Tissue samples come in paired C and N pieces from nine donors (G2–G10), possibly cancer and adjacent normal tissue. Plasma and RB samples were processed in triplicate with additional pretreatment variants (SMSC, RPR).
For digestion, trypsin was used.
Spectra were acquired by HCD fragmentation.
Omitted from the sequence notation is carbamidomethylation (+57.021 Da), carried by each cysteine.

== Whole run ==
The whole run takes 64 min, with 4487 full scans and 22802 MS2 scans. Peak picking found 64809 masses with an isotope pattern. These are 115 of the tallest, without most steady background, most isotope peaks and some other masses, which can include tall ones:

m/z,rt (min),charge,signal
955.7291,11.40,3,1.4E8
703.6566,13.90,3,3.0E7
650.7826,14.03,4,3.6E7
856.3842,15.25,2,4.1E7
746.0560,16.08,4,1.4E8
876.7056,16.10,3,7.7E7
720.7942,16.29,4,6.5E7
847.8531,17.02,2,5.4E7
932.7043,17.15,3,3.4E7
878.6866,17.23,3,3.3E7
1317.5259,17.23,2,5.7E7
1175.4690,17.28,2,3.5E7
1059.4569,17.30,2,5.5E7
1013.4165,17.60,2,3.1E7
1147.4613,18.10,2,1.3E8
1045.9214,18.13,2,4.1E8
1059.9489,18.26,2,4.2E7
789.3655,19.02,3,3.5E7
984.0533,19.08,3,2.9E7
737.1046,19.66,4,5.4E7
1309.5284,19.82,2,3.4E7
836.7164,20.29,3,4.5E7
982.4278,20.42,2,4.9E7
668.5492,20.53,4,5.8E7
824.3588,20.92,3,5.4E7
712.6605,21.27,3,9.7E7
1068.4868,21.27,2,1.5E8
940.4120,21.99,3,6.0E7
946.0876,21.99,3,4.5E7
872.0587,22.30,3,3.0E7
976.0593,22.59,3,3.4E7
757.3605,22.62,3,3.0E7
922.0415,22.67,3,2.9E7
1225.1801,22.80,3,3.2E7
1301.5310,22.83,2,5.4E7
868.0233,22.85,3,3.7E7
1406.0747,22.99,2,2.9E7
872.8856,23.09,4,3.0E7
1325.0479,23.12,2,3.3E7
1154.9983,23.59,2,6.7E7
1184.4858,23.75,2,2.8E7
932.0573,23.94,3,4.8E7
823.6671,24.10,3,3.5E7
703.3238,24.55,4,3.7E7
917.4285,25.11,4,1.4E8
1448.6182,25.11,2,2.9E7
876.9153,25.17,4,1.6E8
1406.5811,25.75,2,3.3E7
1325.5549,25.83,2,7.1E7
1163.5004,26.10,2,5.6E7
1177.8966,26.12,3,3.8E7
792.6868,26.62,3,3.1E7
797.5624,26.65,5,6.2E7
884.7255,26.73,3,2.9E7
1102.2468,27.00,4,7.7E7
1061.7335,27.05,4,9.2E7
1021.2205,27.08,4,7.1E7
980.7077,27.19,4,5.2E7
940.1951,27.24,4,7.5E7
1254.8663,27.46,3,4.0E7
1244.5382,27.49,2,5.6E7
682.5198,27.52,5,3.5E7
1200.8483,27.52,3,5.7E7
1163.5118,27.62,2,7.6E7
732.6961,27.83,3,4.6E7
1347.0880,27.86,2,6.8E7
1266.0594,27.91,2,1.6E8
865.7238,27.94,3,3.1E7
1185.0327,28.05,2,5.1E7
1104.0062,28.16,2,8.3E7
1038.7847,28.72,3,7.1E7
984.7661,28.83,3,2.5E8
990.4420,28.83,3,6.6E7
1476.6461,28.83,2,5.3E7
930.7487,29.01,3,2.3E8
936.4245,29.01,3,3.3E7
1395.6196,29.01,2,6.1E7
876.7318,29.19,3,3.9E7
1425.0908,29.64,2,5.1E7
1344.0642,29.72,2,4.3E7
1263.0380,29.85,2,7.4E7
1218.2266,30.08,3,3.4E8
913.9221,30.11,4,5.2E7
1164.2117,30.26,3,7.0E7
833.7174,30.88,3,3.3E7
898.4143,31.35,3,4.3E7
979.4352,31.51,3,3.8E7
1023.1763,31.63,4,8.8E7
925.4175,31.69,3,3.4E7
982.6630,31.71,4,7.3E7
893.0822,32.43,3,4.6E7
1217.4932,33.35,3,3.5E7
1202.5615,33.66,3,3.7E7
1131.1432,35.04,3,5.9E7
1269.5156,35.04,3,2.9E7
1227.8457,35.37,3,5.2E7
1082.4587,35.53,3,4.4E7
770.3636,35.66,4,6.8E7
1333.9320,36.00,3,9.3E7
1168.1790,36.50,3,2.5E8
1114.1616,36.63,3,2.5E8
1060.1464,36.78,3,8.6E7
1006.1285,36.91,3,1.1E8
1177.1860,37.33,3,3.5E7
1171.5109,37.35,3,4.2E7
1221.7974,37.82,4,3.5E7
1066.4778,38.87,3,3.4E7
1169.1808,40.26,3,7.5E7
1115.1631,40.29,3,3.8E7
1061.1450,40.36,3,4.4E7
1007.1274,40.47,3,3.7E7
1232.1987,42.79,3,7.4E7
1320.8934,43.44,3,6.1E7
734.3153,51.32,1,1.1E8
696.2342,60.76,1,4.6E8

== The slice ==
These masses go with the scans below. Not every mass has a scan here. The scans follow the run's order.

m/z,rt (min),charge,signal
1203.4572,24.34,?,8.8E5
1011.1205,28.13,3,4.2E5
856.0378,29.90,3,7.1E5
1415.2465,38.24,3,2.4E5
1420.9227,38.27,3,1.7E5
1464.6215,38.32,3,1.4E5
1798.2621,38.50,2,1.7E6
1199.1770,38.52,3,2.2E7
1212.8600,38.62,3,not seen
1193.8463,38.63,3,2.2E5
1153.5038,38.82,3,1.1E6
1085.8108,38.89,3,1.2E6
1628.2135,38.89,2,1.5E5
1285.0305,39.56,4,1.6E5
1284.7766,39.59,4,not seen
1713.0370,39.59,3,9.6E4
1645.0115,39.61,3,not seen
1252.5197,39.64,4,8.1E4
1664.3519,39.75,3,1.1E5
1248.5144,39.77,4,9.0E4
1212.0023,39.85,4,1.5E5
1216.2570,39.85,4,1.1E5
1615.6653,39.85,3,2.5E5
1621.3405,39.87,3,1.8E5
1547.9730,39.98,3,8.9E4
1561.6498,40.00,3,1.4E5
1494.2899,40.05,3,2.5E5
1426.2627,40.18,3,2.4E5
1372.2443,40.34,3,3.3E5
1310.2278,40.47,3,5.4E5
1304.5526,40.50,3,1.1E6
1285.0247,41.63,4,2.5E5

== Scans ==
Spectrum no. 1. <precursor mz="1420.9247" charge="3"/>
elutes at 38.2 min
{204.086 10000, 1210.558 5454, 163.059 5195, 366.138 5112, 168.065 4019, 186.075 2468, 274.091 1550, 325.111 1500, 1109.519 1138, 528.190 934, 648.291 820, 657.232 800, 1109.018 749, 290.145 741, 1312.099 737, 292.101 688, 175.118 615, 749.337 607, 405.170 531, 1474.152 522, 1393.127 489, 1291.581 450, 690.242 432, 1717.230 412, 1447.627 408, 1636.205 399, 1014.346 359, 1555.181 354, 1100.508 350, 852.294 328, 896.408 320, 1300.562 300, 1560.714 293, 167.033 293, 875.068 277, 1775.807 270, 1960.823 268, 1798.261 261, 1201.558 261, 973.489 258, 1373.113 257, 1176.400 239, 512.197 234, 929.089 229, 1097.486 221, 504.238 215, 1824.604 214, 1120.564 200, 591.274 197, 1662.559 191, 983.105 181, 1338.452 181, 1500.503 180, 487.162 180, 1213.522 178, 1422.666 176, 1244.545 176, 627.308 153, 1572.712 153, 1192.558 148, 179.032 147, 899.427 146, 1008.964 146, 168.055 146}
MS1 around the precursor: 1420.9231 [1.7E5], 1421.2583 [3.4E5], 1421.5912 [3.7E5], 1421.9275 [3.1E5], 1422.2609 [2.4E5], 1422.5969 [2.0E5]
Interpretation: SLGSGGSVSQLFSNFTGSVDDR carrying about 2044 Da of N-glycan of unsettled composition - 90%
What each peak is: 204.086 oxonium HexNAc, 1210.558 Y1++, 366.138 oxonium HexHexNAc, 168.065 oxonium HexNAc-2H2O, 186.075 oxonium HexNAc-H2O, 274.091 oxonium NeuAc-H2O, 1109.519 Y0++ M+1, 528.190 oxonium Hex2HexNAc, 648.291 y6+, 657.232 oxonium HexHexNAcNeuAc, 1109.018 Y0++, 290.145 y2+, 1312.099 Y2++, 292.101 oxonium NeuAc, 175.118 y1+, 749.337 y7+, 405.170 y3+, 1474.152 Y4++, 1393.127 Y3++, 1555.181 Y5++, 896.408 y8+, 875.068 Y2+++, 973.489 b11+, 512.197 oxonium HexHexNAcFuc, 929.089 Y3+++, 1097.486 y10+, 504.238 y4+, 1120.564 b12+, 591.274 y5+, 983.105 Y4+++, 1244.545 y11+, 627.308 b8-H2O+, 1572.712 y14+, 899.427 y17-H2O++, 1008.964 y20++

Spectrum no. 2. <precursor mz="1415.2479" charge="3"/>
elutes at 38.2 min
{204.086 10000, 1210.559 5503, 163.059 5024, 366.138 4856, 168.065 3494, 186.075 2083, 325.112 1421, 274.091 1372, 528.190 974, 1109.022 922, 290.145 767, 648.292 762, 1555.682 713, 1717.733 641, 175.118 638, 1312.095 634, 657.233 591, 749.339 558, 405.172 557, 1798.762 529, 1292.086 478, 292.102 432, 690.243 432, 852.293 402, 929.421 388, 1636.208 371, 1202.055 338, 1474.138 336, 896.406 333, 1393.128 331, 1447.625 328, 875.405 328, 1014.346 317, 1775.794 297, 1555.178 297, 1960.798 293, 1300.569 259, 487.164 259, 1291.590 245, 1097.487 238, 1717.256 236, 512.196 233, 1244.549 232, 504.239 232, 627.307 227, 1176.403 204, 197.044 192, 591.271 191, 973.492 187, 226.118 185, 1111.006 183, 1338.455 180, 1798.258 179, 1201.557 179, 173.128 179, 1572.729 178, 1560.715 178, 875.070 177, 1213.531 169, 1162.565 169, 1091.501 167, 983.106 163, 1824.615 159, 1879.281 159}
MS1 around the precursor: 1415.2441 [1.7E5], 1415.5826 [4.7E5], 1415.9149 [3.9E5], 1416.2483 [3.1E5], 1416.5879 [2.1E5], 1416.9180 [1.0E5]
Interpretation: SLGSGGSVSQLFSNFTGSVDDR with an N-glycan of about 2027 Da, composition not settled - 90%
What each peak is: 204.086 oxonium HexNAc, 1210.559 Y1++, 366.138 oxonium HexHexNAc, 168.065 oxonium HexNAc-2H2O, 186.075 oxonium HexNAc-H2O, 528.190 oxonium Hex2HexNAc, 1109.022 Y0++, 290.145 y2+, 648.292 y6+, 1555.682 y14-NH3+, 175.118 y1+, 1312.095 Y2++, 749.339 y7+, 405.172 y3+, 1474.138 Y4++, 896.406 y8+, 1393.128 Y3++, 875.405 Y2+++ M+1, 1555.178 Y5++, 1097.487 y10+, 1244.549 y11+, 504.239 y4+, 627.307 b8-H2O+, 591.271 y5+, 973.492 b11+, 173.128 a2+, 1572.729 y14+, 875.070 Y2+++, 983.106 Y4+++

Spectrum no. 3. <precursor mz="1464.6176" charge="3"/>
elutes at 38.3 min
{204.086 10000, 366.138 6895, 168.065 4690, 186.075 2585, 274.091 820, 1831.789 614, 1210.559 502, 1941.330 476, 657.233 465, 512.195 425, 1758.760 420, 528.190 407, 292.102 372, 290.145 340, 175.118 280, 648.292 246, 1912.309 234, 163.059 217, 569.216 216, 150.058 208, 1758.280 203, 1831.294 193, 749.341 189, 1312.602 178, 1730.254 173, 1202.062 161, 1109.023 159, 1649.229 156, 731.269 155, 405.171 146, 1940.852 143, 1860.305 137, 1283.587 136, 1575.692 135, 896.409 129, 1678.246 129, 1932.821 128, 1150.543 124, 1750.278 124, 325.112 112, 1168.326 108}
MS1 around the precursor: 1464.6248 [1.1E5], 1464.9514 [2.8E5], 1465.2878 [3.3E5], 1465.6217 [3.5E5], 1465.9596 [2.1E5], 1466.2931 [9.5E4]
Interpretation: SLGSGGSVSQLFSNFTGSVDDR with an N-glycan of about 2175 Da, composition not settled - 90%
What each peak is: 204.086 oxonium HexNAc, 366.138 oxonium HexHexNAc, 168.065 oxonium HexNAc-2H2O, 186.075 oxonium HexNAc-H2O, 1210.559 Y1++, 512.195 oxonium HexHexNAcFuc, 528.190 oxonium Hex2HexNAc, 290.145 y2+, 175.118 y1+, 648.292 y6+, 749.341 y7+, 1109.023 Y0++, 405.171 y3+, 1283.587 Y1+Fuc++, 896.409 y8+

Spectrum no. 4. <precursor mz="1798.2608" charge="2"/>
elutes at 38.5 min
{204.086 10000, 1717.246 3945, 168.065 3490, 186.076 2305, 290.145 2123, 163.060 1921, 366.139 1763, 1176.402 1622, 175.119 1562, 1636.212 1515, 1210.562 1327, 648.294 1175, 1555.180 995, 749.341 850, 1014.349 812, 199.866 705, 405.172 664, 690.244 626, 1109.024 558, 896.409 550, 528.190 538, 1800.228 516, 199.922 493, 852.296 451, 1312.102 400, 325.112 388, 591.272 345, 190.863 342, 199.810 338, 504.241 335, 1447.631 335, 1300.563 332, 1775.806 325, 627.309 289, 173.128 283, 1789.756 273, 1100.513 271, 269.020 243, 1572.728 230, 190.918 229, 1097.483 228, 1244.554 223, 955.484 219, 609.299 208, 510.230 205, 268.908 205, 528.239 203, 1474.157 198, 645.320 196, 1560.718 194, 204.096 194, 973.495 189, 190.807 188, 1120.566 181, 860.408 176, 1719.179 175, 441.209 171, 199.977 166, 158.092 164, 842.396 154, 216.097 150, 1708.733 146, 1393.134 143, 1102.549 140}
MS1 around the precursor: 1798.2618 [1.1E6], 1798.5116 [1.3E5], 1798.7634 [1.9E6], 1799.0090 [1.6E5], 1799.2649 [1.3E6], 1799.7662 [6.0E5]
Interpretation: SLGSGGSVSQLFSN[Glycan:HexNAc2Hex6]FTGSVDDR - 90%
What each peak is: 204.086 oxonium HexNAc, 168.065 oxonium HexNAc-2H2O, 186.076 oxonium HexNAc-H2O, 290.145 y2+, 366.139 oxonium HexHexNAc, 175.119 y1+, 1210.562 Y1++, 648.294 y6+, 1555.180 Y5++, 749.341 y7+, 405.172 y3+, 1109.024 Y0++, 896.409 y8+, 528.190 oxonium Hex2HexNAc, 1312.102 Y2++, 591.272 y5+, 504.241 y4+, 627.309 b8-H2O+, 173.128 a2+, 1572.728 y14+, 1097.483 y10+, 1244.554 y11+, 955.484 b11-H2O+, 528.239 b7-H2O+, 1474.157 Y4++, 645.320 b8+, 973.495 b11+, 1120.566 b12+, 860.408 b10+, 441.209 b6-H2O+, 158.092 y1-NH3+, 842.396 b10-H2O+, 216.097 int. SQ, 1393.134 Y3++, 1102.549 b12-H2O+

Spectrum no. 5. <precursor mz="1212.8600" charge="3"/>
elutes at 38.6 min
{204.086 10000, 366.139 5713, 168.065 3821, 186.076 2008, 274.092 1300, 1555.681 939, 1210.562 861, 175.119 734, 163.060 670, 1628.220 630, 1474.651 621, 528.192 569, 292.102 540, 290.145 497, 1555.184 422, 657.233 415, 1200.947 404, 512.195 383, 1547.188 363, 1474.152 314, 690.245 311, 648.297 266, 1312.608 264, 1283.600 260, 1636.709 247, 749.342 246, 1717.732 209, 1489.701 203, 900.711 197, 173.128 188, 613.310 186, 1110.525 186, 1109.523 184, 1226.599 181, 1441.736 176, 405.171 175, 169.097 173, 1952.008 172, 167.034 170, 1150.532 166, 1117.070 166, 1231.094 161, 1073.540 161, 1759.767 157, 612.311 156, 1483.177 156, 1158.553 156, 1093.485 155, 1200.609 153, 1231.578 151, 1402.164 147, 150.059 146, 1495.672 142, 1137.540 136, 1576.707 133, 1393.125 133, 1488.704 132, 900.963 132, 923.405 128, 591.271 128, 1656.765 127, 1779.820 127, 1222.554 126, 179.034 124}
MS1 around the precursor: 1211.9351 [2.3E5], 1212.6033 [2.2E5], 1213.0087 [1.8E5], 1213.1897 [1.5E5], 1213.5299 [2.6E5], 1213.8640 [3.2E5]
Interpretation: SLGSGGSVSQLFSNFTGSVDDR, glycosylated (about 1420 Da of glycan, composition uncertain) - 90%
What each peak is: 204.086 oxonium HexNAc, 366.139 oxonium HexHexNAc, 168.065 oxonium HexNAc-2H2O, 186.076 oxonium HexNAc-H2O, 1555.681 Y5++ M+1, 1210.562 Y1++, 175.119 y1+, 1474.651 Y4++ M+1, 528.192 oxonium Hex2HexNAc, 290.145 y2+, 1555.184 Y5++, 1474.152 Y4++, 648.297 y6+, 749.342 y7+, 173.128 a2+, 405.171 y3+, 1393.125 Y3++, 591.271 y5+

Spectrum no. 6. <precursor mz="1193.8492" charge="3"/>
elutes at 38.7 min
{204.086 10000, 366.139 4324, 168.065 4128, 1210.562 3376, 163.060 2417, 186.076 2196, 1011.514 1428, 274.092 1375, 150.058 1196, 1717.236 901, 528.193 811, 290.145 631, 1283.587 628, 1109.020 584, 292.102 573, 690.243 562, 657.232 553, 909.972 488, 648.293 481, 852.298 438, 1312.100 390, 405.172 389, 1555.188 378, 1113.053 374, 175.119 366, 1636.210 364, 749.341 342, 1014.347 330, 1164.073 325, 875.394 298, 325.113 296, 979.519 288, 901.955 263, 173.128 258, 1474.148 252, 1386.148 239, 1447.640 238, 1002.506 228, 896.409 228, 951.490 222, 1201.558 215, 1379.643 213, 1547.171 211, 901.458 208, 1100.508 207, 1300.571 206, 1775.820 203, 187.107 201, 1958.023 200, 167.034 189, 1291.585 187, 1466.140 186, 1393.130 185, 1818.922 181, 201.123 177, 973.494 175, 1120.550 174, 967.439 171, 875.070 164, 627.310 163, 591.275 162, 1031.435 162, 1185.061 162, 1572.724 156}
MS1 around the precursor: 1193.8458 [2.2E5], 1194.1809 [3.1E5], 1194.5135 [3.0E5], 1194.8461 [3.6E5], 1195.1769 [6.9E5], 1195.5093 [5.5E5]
Interpretation: SLGSGGSVSQLFSNFTGSVDDR plus an N-glycan near 1362 Da; its composition is open - 90%
What each peak is: 204.086 oxonium HexNAc, 366.139 oxonium HexHexNAc, 168.065 oxonium HexNAc-2H2O, 1210.562 Y1++, 186.076 oxonium HexNAc-H2O, 528.193 oxonium Hex2HexNAc, 290.145 y2+, 1283.587 Y1+Fuc++, 1109.020 Y0++, 648.293 y6+, 1312.100 Y2++, 405.172 y3+, 1555.188 Y5++, 175.119 y1+, 749.341 y7+, 173.128 a2+, 1474.148 Y4++, 896.409 y8+, 187.107 int. SV, 1393.130 Y3++, 201.123 b2+, 973.494 b11+, 875.070 Y2+++, 627.310 b8-H2O+, 591.275 y5+, 1572.724 y14+

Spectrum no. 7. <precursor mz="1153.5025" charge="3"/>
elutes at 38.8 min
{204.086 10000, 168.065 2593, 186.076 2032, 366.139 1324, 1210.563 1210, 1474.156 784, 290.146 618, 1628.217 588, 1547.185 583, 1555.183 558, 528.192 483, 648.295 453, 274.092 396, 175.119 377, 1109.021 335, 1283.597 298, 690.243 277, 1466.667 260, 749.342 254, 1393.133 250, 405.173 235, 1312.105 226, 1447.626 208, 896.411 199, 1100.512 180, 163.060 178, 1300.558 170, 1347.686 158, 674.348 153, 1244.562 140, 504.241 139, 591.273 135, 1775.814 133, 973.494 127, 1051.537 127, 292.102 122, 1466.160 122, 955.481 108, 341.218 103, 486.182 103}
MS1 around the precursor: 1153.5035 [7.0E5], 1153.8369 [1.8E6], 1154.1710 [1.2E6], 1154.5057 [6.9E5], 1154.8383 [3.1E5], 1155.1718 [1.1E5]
Interpretation: SLGSGGSVSQLFSNFTGSVDDR with an N-glycan of about 1241 Da, composition not settled - 90%
What each peak is: 204.086 oxonium HexNAc, 168.065 oxonium HexNAc-2H2O, 186.076 oxonium HexNAc-H2O, 366.139 oxonium HexHexNAc, 1210.563 Y1++, 1474.156 Y4++, 290.146 y2+, 1555.183 Y5++, 528.192 oxonium Hex2HexNAc, 648.295 y6+, 175.119 y1+, 1109.021 Y0++, 1283.597 Y1+Fuc++, 749.342 y7+, 1393.133 Y3++, 405.173 y3+, 1312.105 Y2++, 896.411 y8+, 1244.562 y11+, 504.241 y4+, 591.273 y5+, 973.494 b11+, 955.481 b11-H2O+

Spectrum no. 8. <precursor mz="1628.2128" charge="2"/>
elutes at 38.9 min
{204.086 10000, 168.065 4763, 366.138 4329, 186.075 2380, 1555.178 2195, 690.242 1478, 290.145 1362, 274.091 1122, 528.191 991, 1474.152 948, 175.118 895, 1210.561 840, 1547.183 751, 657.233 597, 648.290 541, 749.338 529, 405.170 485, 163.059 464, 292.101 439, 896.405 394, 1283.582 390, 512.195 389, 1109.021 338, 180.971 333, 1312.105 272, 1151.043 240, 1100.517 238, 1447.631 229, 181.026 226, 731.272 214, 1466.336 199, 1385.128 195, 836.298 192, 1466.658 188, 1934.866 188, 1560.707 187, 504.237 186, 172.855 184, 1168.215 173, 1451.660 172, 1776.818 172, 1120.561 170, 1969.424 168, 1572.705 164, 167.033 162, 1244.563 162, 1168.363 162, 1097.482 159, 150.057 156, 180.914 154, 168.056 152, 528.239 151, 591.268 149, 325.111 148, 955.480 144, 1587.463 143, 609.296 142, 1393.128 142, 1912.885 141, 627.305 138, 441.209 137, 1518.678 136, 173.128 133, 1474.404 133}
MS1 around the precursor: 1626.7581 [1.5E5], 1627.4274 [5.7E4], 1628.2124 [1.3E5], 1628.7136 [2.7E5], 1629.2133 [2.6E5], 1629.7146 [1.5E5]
Interpretation: SLGSGGSVSQLFSNFTGSVDDR, glycosylated (about 1038 Da of glycan, composition uncertain) - 90%
What each peak is: 204.086 oxonium HexNAc, 168.065 oxonium HexNAc-2H2O, 366.138 oxonium HexHexNAc, 186.075 oxonium HexNAc-H2O, 1555.178 Y5++, 290.145 y2+, 528.191 oxonium Hex2HexNAc, 1474.152 Y4++, 175.118 y1+, 1210.561 Y1++, 648.290 y6+, 749.338 y7+, 405.170 y3+, 896.405 y8+, 1283.582 Y1+Fuc++, 512.195 oxonium HexHexNAcFuc, 1109.021 Y0++, 1312.105 Y2++, 1385.128 Y2+Fuc++, 504.237 y4+, 1451.660 b15-NH3+, 1120.561 b12+, 1572.705 y14+, 1244.563 y11+, 1097.482 y10+, 528.239 b7-H2O+, 591.268 y5+, 955.480 b11-H2O+, 1393.128 Y3++, 627.305 b8-H2O+, 441.209 b6-H2O+, 173.128 a2+

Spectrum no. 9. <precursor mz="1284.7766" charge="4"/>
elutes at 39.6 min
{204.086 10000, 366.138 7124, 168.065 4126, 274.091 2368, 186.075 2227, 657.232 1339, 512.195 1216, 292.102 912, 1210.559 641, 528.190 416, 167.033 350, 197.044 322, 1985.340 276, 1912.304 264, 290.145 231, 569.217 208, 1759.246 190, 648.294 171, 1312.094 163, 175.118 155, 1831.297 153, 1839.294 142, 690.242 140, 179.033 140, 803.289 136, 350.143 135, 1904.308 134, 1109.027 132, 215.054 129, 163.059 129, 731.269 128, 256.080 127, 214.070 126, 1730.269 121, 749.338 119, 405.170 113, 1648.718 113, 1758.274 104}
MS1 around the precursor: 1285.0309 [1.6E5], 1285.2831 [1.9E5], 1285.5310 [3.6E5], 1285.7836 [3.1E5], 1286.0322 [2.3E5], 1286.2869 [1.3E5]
Interpretation: SLGSGGSVSQLFSN[Glycan:HexNAc6Hex6Fuc1NeuAc2]FTGSVDDR - 90%
What each peak is: 204.086 oxonium HexNAc, 366.138 oxonium HexHexNAc, 168.065 oxonium HexNAc-2H2O, 274.091 oxonium NeuAc-H2O, 186.075 oxonium HexNAc-H2O, 657.232 oxonium HexHexNAcNeuAc, 512.195 oxonium HexHexNAcFuc, 292.102 oxonium NeuAc, 1210.559 Y1++, 528.190 oxonium Hex2HexNAc, 290.145 y2+, 648.294 y6+, 1312.094 Y2++, 175.118 y1+, 1109.027 Y0++, 749.338 y7+, 405.170 y3+

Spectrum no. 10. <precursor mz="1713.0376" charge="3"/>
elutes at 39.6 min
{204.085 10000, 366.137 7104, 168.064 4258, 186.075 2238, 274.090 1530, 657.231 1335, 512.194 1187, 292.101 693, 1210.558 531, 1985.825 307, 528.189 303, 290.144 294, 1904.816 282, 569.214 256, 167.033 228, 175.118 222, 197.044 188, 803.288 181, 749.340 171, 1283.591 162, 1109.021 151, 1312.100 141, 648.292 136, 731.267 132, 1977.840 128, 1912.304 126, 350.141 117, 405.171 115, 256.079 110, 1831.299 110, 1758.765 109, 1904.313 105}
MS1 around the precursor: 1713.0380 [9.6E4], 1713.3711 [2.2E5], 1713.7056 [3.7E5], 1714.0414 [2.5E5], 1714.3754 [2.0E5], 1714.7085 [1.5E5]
Interpretation: SLGSGGSVSQLFSN[Glycan:HexNAc6Hex6Fuc1NeuAc2]FTGSVDDR via the M+1 peak - 90%
What each peak is: 204.085 oxonium HexNAc, 366.137 oxonium HexHexNAc, 168.064 oxonium HexNAc-2H2O, 186.075 oxonium HexNAc-H2O, 274.090 oxonium NeuAc-H2O, 657.231 oxonium HexHexNAcNeuAc, 512.194 oxonium HexHexNAcFuc, 292.101 oxonium NeuAc, 1210.558 Y1++, 528.189 oxonium Hex2HexNAc, 290.144 y2+, 175.118 y1+, 749.340 y7+, 1283.591 Y1+Fuc++, 1109.021 Y0++, 1312.100 Y2++, 648.292 y6+, 405.171 y3+

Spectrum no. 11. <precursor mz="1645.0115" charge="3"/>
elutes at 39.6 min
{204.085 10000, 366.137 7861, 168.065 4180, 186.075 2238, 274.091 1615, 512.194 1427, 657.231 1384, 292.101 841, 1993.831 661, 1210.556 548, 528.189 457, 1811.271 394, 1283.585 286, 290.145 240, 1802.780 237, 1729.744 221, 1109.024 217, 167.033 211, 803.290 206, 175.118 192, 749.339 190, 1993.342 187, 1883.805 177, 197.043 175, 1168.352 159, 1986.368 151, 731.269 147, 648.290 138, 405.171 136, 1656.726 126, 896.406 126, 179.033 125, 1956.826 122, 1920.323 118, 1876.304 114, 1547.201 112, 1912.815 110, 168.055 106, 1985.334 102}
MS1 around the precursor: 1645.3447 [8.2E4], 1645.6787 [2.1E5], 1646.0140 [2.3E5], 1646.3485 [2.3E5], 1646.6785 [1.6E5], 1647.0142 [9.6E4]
Interpretation: SLGSGGSVSQLFSN[Glycan:HexNAc5Hex6Fuc1NeuAc2]FTGSVDDR - 90%
What each peak is: 204.085 oxonium HexNAc, 366.137 oxonium HexHexNAc, 168.065 oxonium HexNAc-2H2O, 186.075 oxonium HexNAc-H2O, 274.091 oxonium NeuAc-H2O, 512.194 oxonium HexHexNAcFuc, 657.231 oxonium HexHexNAcNeuAc, 292.101 oxonium NeuAc, 1210.556 Y1++, 528.189 oxonium Hex2HexNAc, 1283.585 Y1+Fuc++, 290.145 y2+, 1109.024 Y0++, 175.118 y1+, 749.339 y7+, 648.290 y6+, 405.171 y3+, 896.406 y8+

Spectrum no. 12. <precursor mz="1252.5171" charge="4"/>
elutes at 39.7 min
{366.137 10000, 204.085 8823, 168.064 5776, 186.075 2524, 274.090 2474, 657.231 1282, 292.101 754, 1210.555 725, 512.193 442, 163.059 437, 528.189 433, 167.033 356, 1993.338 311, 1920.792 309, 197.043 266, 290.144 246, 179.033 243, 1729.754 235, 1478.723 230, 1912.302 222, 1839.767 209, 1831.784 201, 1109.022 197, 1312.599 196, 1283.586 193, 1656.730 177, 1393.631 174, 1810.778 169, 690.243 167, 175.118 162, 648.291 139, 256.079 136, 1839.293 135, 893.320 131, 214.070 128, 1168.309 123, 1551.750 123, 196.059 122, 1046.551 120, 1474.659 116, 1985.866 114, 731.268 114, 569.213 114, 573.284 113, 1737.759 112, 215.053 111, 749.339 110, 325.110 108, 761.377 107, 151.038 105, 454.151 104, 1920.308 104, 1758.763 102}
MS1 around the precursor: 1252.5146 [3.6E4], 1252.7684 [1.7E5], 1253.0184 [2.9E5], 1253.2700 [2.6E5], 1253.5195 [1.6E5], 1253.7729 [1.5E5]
Interpretation: unknown

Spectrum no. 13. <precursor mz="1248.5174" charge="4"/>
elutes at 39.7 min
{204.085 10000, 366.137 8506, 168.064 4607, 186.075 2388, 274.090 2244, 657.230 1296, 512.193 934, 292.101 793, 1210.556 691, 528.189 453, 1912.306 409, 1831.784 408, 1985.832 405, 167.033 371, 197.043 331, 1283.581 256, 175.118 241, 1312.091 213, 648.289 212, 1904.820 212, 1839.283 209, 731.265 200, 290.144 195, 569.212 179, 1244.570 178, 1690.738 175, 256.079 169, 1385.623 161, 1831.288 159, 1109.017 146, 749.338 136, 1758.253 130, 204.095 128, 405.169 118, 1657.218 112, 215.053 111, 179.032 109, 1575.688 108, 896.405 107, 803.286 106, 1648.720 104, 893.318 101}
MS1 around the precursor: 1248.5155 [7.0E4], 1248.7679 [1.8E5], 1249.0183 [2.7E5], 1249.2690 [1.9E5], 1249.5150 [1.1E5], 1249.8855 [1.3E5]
Interpretation: SLGSGGSVSQLFSNFTGSVDDR plus an N-glycan near 2774 Da; its composition is open - 90%
What each peak is: 204.085 oxonium HexNAc, 366.137 oxonium HexHexNAc, 168.064 oxonium HexNAc-2H2O, 186.075 oxonium HexNAc-H2O, 274.090 oxonium NeuAc-H2O, 657.230 oxonium HexHexNAcNeuAc, 512.193 oxonium HexHexNAcFuc, 292.101 oxonium NeuAc, 1210.556 Y1++, 528.189 oxonium Hex2HexNAc, 1283.581 Y1+Fuc++, 175.118 y1+, 1312.091 Y2++, 648.289 y6+, 290.144 y2+, 1109.017 Y0++, 749.338 y7+, 405.169 y3+, 896.405 y8+

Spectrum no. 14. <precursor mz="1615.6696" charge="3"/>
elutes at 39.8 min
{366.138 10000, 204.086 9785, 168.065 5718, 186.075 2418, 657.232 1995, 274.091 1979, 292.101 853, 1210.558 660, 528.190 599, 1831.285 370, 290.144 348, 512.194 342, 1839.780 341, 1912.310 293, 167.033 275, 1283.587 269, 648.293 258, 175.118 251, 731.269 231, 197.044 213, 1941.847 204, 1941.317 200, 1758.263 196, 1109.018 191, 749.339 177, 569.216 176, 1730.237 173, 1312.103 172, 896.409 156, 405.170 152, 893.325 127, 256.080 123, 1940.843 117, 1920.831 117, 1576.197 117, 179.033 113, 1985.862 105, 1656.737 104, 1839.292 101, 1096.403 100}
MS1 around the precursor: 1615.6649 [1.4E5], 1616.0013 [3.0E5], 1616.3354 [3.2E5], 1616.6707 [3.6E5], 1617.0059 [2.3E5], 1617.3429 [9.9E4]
Interpretation: SLGSGGSVSQLFSN[Glycan:HexNAc6Hex6Fuc1NeuAc1]FTGSVDDR - 90%
What each peak is: 366.138 oxonium HexHexNAc, 204.086 oxonium HexNAc, 168.065 oxonium HexNAc-2H2O, 186.075 oxonium HexNAc-H2O, 657.232 oxonium HexHexNAcNeuAc, 274.091 oxonium NeuAc-H2O, 292.101 oxonium NeuAc, 1210.558 Y1++, 528.190 oxonium Hex2HexNAc, 290.144 y2+, 512.194 oxonium HexHexNAcFuc, 1283.587 Y1+Fuc++, 648.293 y6+, 175.118 y1+, 1109.018 Y0++, 749.339 y7+, 1312.103 Y2++, 896.409 y8+, 405.170 y3+

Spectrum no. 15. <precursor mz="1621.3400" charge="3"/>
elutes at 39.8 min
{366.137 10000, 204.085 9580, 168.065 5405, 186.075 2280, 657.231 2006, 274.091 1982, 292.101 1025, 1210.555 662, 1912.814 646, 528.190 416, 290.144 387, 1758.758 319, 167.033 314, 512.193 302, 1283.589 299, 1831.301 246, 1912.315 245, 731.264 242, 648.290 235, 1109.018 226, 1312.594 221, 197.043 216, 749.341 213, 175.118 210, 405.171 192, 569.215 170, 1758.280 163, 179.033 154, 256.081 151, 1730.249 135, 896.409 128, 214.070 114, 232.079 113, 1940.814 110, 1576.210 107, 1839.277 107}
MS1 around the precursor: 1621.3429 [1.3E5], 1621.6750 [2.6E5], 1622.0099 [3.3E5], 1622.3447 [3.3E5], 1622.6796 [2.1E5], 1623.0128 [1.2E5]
Interpretation: SLGSGGSVSQLFSNFTGSVDDR carrying about 2645 Da of N-glycan of unsettled composition - 90%
What each peak is: 366.137 oxonium HexHexNAc, 204.085 oxonium HexNAc, 168.065 oxonium HexNAc-2H2O, 186.075 oxonium HexNAc-H2O, 1210.555 Y1++, 528.190 oxonium Hex2HexNAc, 290.144 y2+, 512.193 oxonium HexHexNAcFuc, 1283.589 Y1+Fuc++, 648.290 y6+, 1109.018 Y0++, 749.341 y7+, 175.118 y1+, 405.171 y3+, 896.409 y8+

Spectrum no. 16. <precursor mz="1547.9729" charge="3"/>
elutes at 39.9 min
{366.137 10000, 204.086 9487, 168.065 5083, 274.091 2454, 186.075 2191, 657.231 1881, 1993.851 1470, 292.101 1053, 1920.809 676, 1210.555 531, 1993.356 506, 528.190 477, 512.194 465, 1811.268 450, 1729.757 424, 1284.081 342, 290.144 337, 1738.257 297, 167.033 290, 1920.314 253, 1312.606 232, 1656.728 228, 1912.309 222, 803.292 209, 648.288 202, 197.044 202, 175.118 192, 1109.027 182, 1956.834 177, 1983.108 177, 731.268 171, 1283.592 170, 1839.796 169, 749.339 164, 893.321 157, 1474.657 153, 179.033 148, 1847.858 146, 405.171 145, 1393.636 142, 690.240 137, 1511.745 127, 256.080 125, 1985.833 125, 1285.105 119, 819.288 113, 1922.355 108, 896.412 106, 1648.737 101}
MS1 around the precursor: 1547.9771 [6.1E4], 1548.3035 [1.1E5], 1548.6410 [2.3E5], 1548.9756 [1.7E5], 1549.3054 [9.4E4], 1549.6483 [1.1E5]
Interpretation: SLGSGGSVSQLFSN[Glycan:HexNAc5Hex6Fuc1NeuAc1]FTGSVDDR - 90%
What each peak is: 366.137 oxonium HexHexNAc, 204.086 oxonium HexNAc, 168.065 oxonium HexNAc-2H2O, 274.091 oxonium NeuAc-H2O, 186.075 oxonium HexNAc-H2O, 657.231 oxonium HexHexNAcNeuAc, 292.101 oxonium NeuAc, 1210.555 Y1++, 528.190 oxonium Hex2HexNAc, 512.194 oxonium HexHexNAcFuc, 290.144 y2+, 648.288 y6+, 175.118 y1+, 1109.027 Y0++, 1283.592 Y1+Fuc++, 749.339 y7+, 405.171 y3+, 896.412 y8+

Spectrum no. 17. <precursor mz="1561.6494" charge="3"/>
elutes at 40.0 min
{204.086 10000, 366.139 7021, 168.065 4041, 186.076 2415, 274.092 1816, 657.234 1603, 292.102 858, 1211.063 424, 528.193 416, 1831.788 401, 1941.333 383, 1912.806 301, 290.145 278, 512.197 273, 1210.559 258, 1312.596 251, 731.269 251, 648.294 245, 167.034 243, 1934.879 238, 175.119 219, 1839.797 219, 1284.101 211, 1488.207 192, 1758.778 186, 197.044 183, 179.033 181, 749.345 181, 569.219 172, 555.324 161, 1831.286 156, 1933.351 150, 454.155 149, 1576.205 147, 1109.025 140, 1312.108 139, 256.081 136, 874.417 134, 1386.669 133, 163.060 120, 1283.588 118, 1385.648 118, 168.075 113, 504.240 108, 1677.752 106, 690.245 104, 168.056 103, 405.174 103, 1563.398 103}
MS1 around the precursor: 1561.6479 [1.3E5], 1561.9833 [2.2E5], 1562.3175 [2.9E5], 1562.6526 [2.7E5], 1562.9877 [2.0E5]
Interpretation: SLGSGGSVSQLFSN[Glycan:HexNAc6Hex5Fuc1NeuAc1]FTGSVDDR - 90%
What each peak is: 204.086 oxonium HexNAc, 366.139 oxonium HexHexNAc, 168.065 oxonium HexNAc-2H2O, 186.076 oxonium HexNAc-H2O, 274.092 oxonium NeuAc-H2O, 657.234 oxonium HexHexNAcNeuAc, 292.102 oxonium NeuAc, 1211.063 Y1++ M+1, 528.193 oxonium Hex2HexNAc, 290.145 y2+, 512.197 oxonium HexHexNAcFuc, 1210.559 Y1++, 648.294 y6+, 175.119 y1+, 1284.101 Y1+Fuc++ M+1, 749.345 y7+, 1109.025 Y0++, 1312.108 Y2++, 1283.588 Y1+Fuc++, 504.240 y4+, 405.174 y3+

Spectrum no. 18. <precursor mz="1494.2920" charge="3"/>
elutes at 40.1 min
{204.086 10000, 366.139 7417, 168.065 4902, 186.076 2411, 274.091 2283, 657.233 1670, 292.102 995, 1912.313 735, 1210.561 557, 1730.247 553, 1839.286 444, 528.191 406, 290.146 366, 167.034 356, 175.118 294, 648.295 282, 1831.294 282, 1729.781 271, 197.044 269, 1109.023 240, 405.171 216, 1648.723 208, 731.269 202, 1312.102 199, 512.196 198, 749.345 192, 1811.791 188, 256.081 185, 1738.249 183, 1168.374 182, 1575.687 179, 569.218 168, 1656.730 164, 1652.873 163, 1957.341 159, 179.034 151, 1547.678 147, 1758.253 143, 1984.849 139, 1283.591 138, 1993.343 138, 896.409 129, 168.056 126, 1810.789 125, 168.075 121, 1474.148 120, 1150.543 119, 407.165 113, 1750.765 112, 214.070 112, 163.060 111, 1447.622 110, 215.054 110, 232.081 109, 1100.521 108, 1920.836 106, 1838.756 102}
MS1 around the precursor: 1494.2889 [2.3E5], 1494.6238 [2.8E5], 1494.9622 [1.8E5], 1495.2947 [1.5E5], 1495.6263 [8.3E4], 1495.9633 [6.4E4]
Interpretation: SLGSGGSVSQLFSN[Glycan:HexNAc5Hex5Fuc1NeuAc1]FTGSVDDR via the M+1 peak - 90%
What each peak is: 204.086 oxonium HexNAc, 366.139 oxonium HexHexNAc, 168.065 oxonium HexNAc-2H2O, 186.076 oxonium HexNAc-H2O, 274.091 oxonium NeuAc-H2O, 657.233 oxonium HexHexNAcNeuAc, 292.102 oxonium NeuAc, 1210.561 Y1++, 528.191 oxonium Hex2HexNAc, 290.146 y2+, 175.118 y1+, 648.295 y6+, 1109.023 Y0++, 405.171 y3+, 1312.102 Y2++, 512.196 oxonium HexHexNAcFuc, 749.345 y7+, 1283.591 Y1+Fuc++, 896.409 y8+, 1474.148 Y4++

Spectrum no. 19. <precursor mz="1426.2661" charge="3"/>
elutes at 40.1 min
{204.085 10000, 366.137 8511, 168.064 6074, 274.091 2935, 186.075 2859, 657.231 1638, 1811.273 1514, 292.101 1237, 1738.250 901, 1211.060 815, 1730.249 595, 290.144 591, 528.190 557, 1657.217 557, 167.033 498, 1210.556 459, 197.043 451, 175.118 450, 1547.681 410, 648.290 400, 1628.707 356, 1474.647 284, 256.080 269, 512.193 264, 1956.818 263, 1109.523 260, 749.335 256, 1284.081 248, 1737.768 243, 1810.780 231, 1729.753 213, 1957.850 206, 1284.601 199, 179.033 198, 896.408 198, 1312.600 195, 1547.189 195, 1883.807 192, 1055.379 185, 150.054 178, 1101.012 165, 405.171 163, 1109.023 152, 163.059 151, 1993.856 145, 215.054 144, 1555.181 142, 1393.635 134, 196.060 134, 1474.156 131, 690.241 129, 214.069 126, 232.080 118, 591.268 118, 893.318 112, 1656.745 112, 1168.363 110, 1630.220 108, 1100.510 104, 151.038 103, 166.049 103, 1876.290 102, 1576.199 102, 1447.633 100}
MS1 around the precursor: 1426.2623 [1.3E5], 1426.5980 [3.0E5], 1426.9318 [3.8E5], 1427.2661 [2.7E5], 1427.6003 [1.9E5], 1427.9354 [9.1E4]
Interpretation: SLGSGGSVSQLFSN[Glycan:HexNAc4Hex5Fuc1NeuAc1]FTGSVDDR - 90%
What each peak is: 204.085 oxonium HexNAc, 366.137 oxonium HexHexNAc, 168.064 oxonium HexNAc-2H2O, 274.091 oxonium NeuAc-H2O, 186.075 oxonium HexNAc-H2O, 657.231 oxonium HexHexNAcNeuAc, 292.101 oxonium NeuAc, 1211.060 Y1++ M+1, 290.144 y2+, 528.190 oxonium Hex2HexNAc, 1210.556 Y1++, 175.118 y1+, 648.290 y6+, 1474.647 Y4++ M+1, 512.193 oxonium HexHexNAcFuc, 1109.523 Y0++ M+1, 749.335 y7+, 896.408 y8+, 405.171 y3+, 1109.023 Y0++, 1555.181 Y5++, 1474.156 Y4++, 591.268 y5+

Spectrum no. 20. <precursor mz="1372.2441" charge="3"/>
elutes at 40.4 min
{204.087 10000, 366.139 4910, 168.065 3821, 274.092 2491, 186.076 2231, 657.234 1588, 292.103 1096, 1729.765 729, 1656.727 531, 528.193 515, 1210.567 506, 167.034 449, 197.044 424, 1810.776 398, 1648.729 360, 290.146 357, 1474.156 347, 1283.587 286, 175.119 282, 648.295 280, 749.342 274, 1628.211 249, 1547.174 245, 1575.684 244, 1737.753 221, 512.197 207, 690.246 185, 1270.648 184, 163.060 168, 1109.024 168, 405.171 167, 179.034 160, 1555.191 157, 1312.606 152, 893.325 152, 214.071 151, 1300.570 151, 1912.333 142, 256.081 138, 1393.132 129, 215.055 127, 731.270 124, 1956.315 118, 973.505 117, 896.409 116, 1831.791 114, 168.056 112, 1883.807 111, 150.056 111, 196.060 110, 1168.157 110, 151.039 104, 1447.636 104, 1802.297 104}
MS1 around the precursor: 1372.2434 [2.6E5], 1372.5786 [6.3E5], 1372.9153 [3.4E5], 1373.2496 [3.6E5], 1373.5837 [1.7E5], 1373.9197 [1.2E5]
Interpretation: SLGSGGSVSQLFSN[Glycan:HexNAc4Hex4Fuc1NeuAc1]FTGSVDDR - 90%
What each peak is: 204.087 oxonium HexNAc, 366.139 oxonium HexHexNAc, 168.065 oxonium HexNAc-2H2O, 274.092 oxonium NeuAc-H2O, 186.076 oxonium HexNAc-H2O, 657.234 oxonium HexHexNAcNeuAc, 292.103 oxonium NeuAc, 528.193 oxonium Hex2HexNAc, 1210.567 Y1++, 290.146 y2+, 1474.156 Y4++, 1283.587 Y1+Fuc++, 175.119 y1+, 648.295 y6+, 749.342 y7+, 512.197 oxonium HexHexNAcFuc, 1109.024 Y0++, 405.171 y3+, 1555.191 Y5++, 1393.132 Y3++, 973.505 b11+, 896.409 y8+

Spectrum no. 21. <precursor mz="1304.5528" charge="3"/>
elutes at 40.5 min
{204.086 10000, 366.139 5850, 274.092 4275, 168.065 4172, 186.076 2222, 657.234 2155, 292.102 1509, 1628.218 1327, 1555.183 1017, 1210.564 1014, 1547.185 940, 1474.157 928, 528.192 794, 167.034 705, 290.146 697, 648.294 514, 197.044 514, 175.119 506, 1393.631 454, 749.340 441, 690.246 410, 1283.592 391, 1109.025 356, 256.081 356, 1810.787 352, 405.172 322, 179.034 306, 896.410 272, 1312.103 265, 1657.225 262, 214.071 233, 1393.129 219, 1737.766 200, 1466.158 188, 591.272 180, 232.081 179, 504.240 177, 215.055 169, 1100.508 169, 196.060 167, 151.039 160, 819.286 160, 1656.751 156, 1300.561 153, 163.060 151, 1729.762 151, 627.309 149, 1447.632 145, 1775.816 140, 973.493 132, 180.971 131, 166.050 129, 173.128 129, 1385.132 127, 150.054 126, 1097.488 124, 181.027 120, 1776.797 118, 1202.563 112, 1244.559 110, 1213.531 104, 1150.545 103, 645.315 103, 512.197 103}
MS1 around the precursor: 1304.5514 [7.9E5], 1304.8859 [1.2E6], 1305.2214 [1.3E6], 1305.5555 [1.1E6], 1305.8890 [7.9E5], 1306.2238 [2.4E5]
Interpretation: SLGSGGSVSQLFSN[Glycan:HexNAc3Hex4Fuc1NeuAc1]FTGSVDDR - 90%
What each peak is: 204.086 oxonium HexNAc, 366.139 oxonium HexHexNAc, 274.092 oxonium NeuAc-H2O, 168.065 oxonium HexNAc-2H2O, 186.076 oxonium HexNAc-H2O, 657.234 oxonium HexHexNAcNeuAc, 292.102 oxonium NeuAc, 1555.183 Y5++, 1210.564 Y1++, 1474.157 Y4++, 528.192 oxonium Hex2HexNAc, 290.146 y2+, 648.294 y6+, 175.119 y1+, 1393.631 Y3++ M+1, 749.340 y7+, 1283.592 Y1+Fuc++, 1109.025 Y0++, 405.172 y3+, 896.410 y8+, 1312.103 Y2++, 1393.129 Y3++, 591.272 y5+, 504.240 y4+, 627.309 b8-H2O+, 973.493 b11+, 173.128 a2+, 1385.132 Y2+Fuc++, 1097.488 y10+, 1244.559 y11+, 645.315 b8+, 512.197 oxonium HexHexNAcFuc

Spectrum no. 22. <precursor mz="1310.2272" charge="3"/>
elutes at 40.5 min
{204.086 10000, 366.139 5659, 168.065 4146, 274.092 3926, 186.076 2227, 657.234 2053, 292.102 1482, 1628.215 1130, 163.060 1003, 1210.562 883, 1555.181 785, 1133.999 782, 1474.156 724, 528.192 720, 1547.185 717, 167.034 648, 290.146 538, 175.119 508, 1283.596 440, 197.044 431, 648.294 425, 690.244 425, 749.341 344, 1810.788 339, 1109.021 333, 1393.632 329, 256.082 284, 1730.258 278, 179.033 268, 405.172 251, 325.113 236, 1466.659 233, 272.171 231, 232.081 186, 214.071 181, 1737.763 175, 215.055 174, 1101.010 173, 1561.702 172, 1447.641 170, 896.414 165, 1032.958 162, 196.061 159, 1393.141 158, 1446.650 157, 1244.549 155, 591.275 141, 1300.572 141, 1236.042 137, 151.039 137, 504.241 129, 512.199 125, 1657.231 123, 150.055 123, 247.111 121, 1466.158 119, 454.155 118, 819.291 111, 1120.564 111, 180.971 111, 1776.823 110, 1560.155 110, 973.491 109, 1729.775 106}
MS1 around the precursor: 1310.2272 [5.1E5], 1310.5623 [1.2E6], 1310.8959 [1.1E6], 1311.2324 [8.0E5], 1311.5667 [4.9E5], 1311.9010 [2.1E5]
Interpretation: SLGSGGSVSQLFSNFTGSVDDR with an N-glycan of about 1712 Da, composition not settled - 90%
What each peak is: 204.086 oxonium HexNAc, 366.139 oxonium HexHexNAc, 168.065 oxonium HexNAc-2H2O, 186.076 oxonium HexNAc-H2O, 1210.562 Y1++, 1555.181 Y5++, 1474.156 Y4++, 528.192 oxonium Hex2HexNAc, 290.146 y2+, 175.119 y1+, 1283.596 Y1+Fuc++, 648.294 y6+, 749.341 y7+, 1109.021 Y0++, 1393.632 Y3++ M+1, 405.172 y3+, 896.414 y8+, 1393.141 Y3++, 1244.549 y11+, 591.275 y5+, 504.241 y4+, 512.199 oxonium HexHexNAcFuc, 1120.564 b12+, 973.491 b11+

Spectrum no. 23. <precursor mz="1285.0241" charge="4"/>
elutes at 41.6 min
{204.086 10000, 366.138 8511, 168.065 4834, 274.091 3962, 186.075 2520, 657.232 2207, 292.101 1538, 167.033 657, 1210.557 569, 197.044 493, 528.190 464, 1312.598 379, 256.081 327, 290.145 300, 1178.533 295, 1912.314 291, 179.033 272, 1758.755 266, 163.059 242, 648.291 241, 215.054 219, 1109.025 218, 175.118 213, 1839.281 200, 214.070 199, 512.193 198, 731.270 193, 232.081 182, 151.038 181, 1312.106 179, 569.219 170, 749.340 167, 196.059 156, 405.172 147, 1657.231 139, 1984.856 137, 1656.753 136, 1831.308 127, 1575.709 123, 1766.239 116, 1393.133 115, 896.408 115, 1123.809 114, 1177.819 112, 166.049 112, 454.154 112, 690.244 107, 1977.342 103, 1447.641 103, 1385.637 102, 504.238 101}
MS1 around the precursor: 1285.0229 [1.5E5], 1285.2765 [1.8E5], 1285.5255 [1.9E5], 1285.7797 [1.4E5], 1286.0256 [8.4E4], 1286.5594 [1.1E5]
Interpretation: SLGSGGSVSQLFSN[Glycan:HexNAc6Hex6Fuc1NeuAc2]FTGSVDDR via the M+1 peak - 90%
What each peak is: 204.086 oxonium HexNAc, 366.138 oxonium HexHexNAc, 168.065 oxonium HexNAc-2H2O, 274.091 oxonium NeuAc-H2O, 186.075 oxonium HexNAc-H2O, 657.232 oxonium HexHexNAcNeuAc, 292.101 oxonium NeuAc, 1210.557 Y1++, 528.190 oxonium Hex2HexNAc, 1312.598 Y2++ M+1, 290.145 y2+, 648.291 y6+, 1109.025 Y0++, 175.118 y1+, 512.193 oxonium HexHexNAcFuc, 1312.106 Y2++, 749.340 y7+, 405.172 y3+, 1393.133 Y3++, 896.408 y8+, 504.238 y4+

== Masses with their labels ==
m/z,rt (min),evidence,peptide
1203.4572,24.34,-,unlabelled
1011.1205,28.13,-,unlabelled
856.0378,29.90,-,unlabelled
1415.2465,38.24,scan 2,SLGSGGSVSQLFSNFTGSVDDR plus an N-glycan near 2027 Da; its composition is open
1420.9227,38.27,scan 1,SLGSGGSVSQLFSNFTGSVDDR carrying about 2044 Da of N-glycan of unsettled composition
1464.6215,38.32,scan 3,"SLGSGGSVSQLFSNFTGSVDDR with an N-glycan of about 2175 Da, composition not settled"
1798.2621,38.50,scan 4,SLGSGGSVSQLFSN[Glycan:HexNAc2Hex6]FTGSVDDR
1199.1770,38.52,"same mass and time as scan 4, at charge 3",SLGSGGSVSQLFSN[Glycan:HexNAc2Hex6]FTGSVDDR
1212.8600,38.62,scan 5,"SLGSGGSVSQLFSNFTGSVDDR with an N-glycan of about 1420 Da, composition not settled"
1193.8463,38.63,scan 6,"SLGSGGSVSQLFSNFTGSVDDR, glycosylated (about 1362 Da of glycan, composition uncertain)"
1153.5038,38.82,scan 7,SLGSGGSVSQLFSNFTGSVDDR carrying about 1241 Da of N-glycan of unsettled composition
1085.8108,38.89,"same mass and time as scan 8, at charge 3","SLGSGGSVSQLFSNFTGSVDDR, glycosylated (about 1038 Da of glycan, composition uncertain)"
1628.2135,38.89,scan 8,SLGSGGSVSQLFSNFTGSVDDR plus an N-glycan near 1038 Da; its composition is open
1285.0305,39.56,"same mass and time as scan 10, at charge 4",SLGSGGSVSQLFSN[Glycan:HexNAc6Hex6Fuc1NeuAc2]FTGSVDDR via the M+1 peak
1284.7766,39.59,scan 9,SLGSGGSVSQLFSN[Glycan:HexNAc6Hex6Fuc1NeuAc2]FTGSVDDR
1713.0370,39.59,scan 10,SLGSGGSVSQLFSN[Glycan:HexNAc6Hex6Fuc1NeuAc2]FTGSVDDR via the M+1 peak
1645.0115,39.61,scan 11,SLGSGGSVSQLFSN[Glycan:HexNAc5Hex6Fuc1NeuAc2]FTGSVDDR
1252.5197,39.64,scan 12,unlabelled
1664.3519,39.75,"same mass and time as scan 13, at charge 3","SLGSGGSVSQLFSNFTGSVDDR, glycosylated (about 2774 Da of glycan, composition uncertain)"
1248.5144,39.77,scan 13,"SLGSGGSVSQLFSNFTGSVDDR with an N-glycan of about 2774 Da, composition not settled"
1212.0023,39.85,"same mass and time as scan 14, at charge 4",SLGSGGSVSQLFSN[Glycan:HexNAc6Hex6Fuc1NeuAc1]FTGSVDDR
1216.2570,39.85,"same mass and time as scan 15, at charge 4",SLGSGGSVSQLFSNFTGSVDDR plus an N-glycan near 2645 Da; its composition is open
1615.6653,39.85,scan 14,SLGSGGSVSQLFSN[Glycan:HexNAc6Hex6Fuc1NeuAc1]FTGSVDDR
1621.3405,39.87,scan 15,"SLGSGGSVSQLFSNFTGSVDDR, glycosylated (about 2645 Da of glycan, composition uncertain)"
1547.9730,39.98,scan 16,SLGSGGSVSQLFSN[Glycan:HexNAc5Hex6Fuc1NeuAc1]FTGSVDDR
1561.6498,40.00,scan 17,SLGSGGSVSQLFSN[Glycan:HexNAc6Hex5Fuc1NeuAc1]FTGSVDDR
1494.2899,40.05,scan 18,SLGSGGSVSQLFSN[Glycan:HexNAc5Hex5Fuc1NeuAc1]FTGSVDDR via the M+1 peak
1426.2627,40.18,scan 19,SLGSGGSVSQLFSN[Glycan:HexNAc4Hex5Fuc1NeuAc1]FTGSVDDR
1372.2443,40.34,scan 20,SLGSGGSVSQLFSN[Glycan:HexNAc4Hex4Fuc1NeuAc1]FTGSVDDR
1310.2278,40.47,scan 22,SLGSGGSVSQLFSNFTGSVDDR plus an N-glycan near 1712 Da; its composition is open
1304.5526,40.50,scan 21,SLGSGGSVSQLFSN[Glycan:HexNAc3Hex4Fuc1NeuAc1]FTGSVDDR
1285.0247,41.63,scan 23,SLGSGGSVSQLFSN[Glycan:HexNAc6Hex6Fuc1NeuAc2]FTGSVDDR via the M+1 peak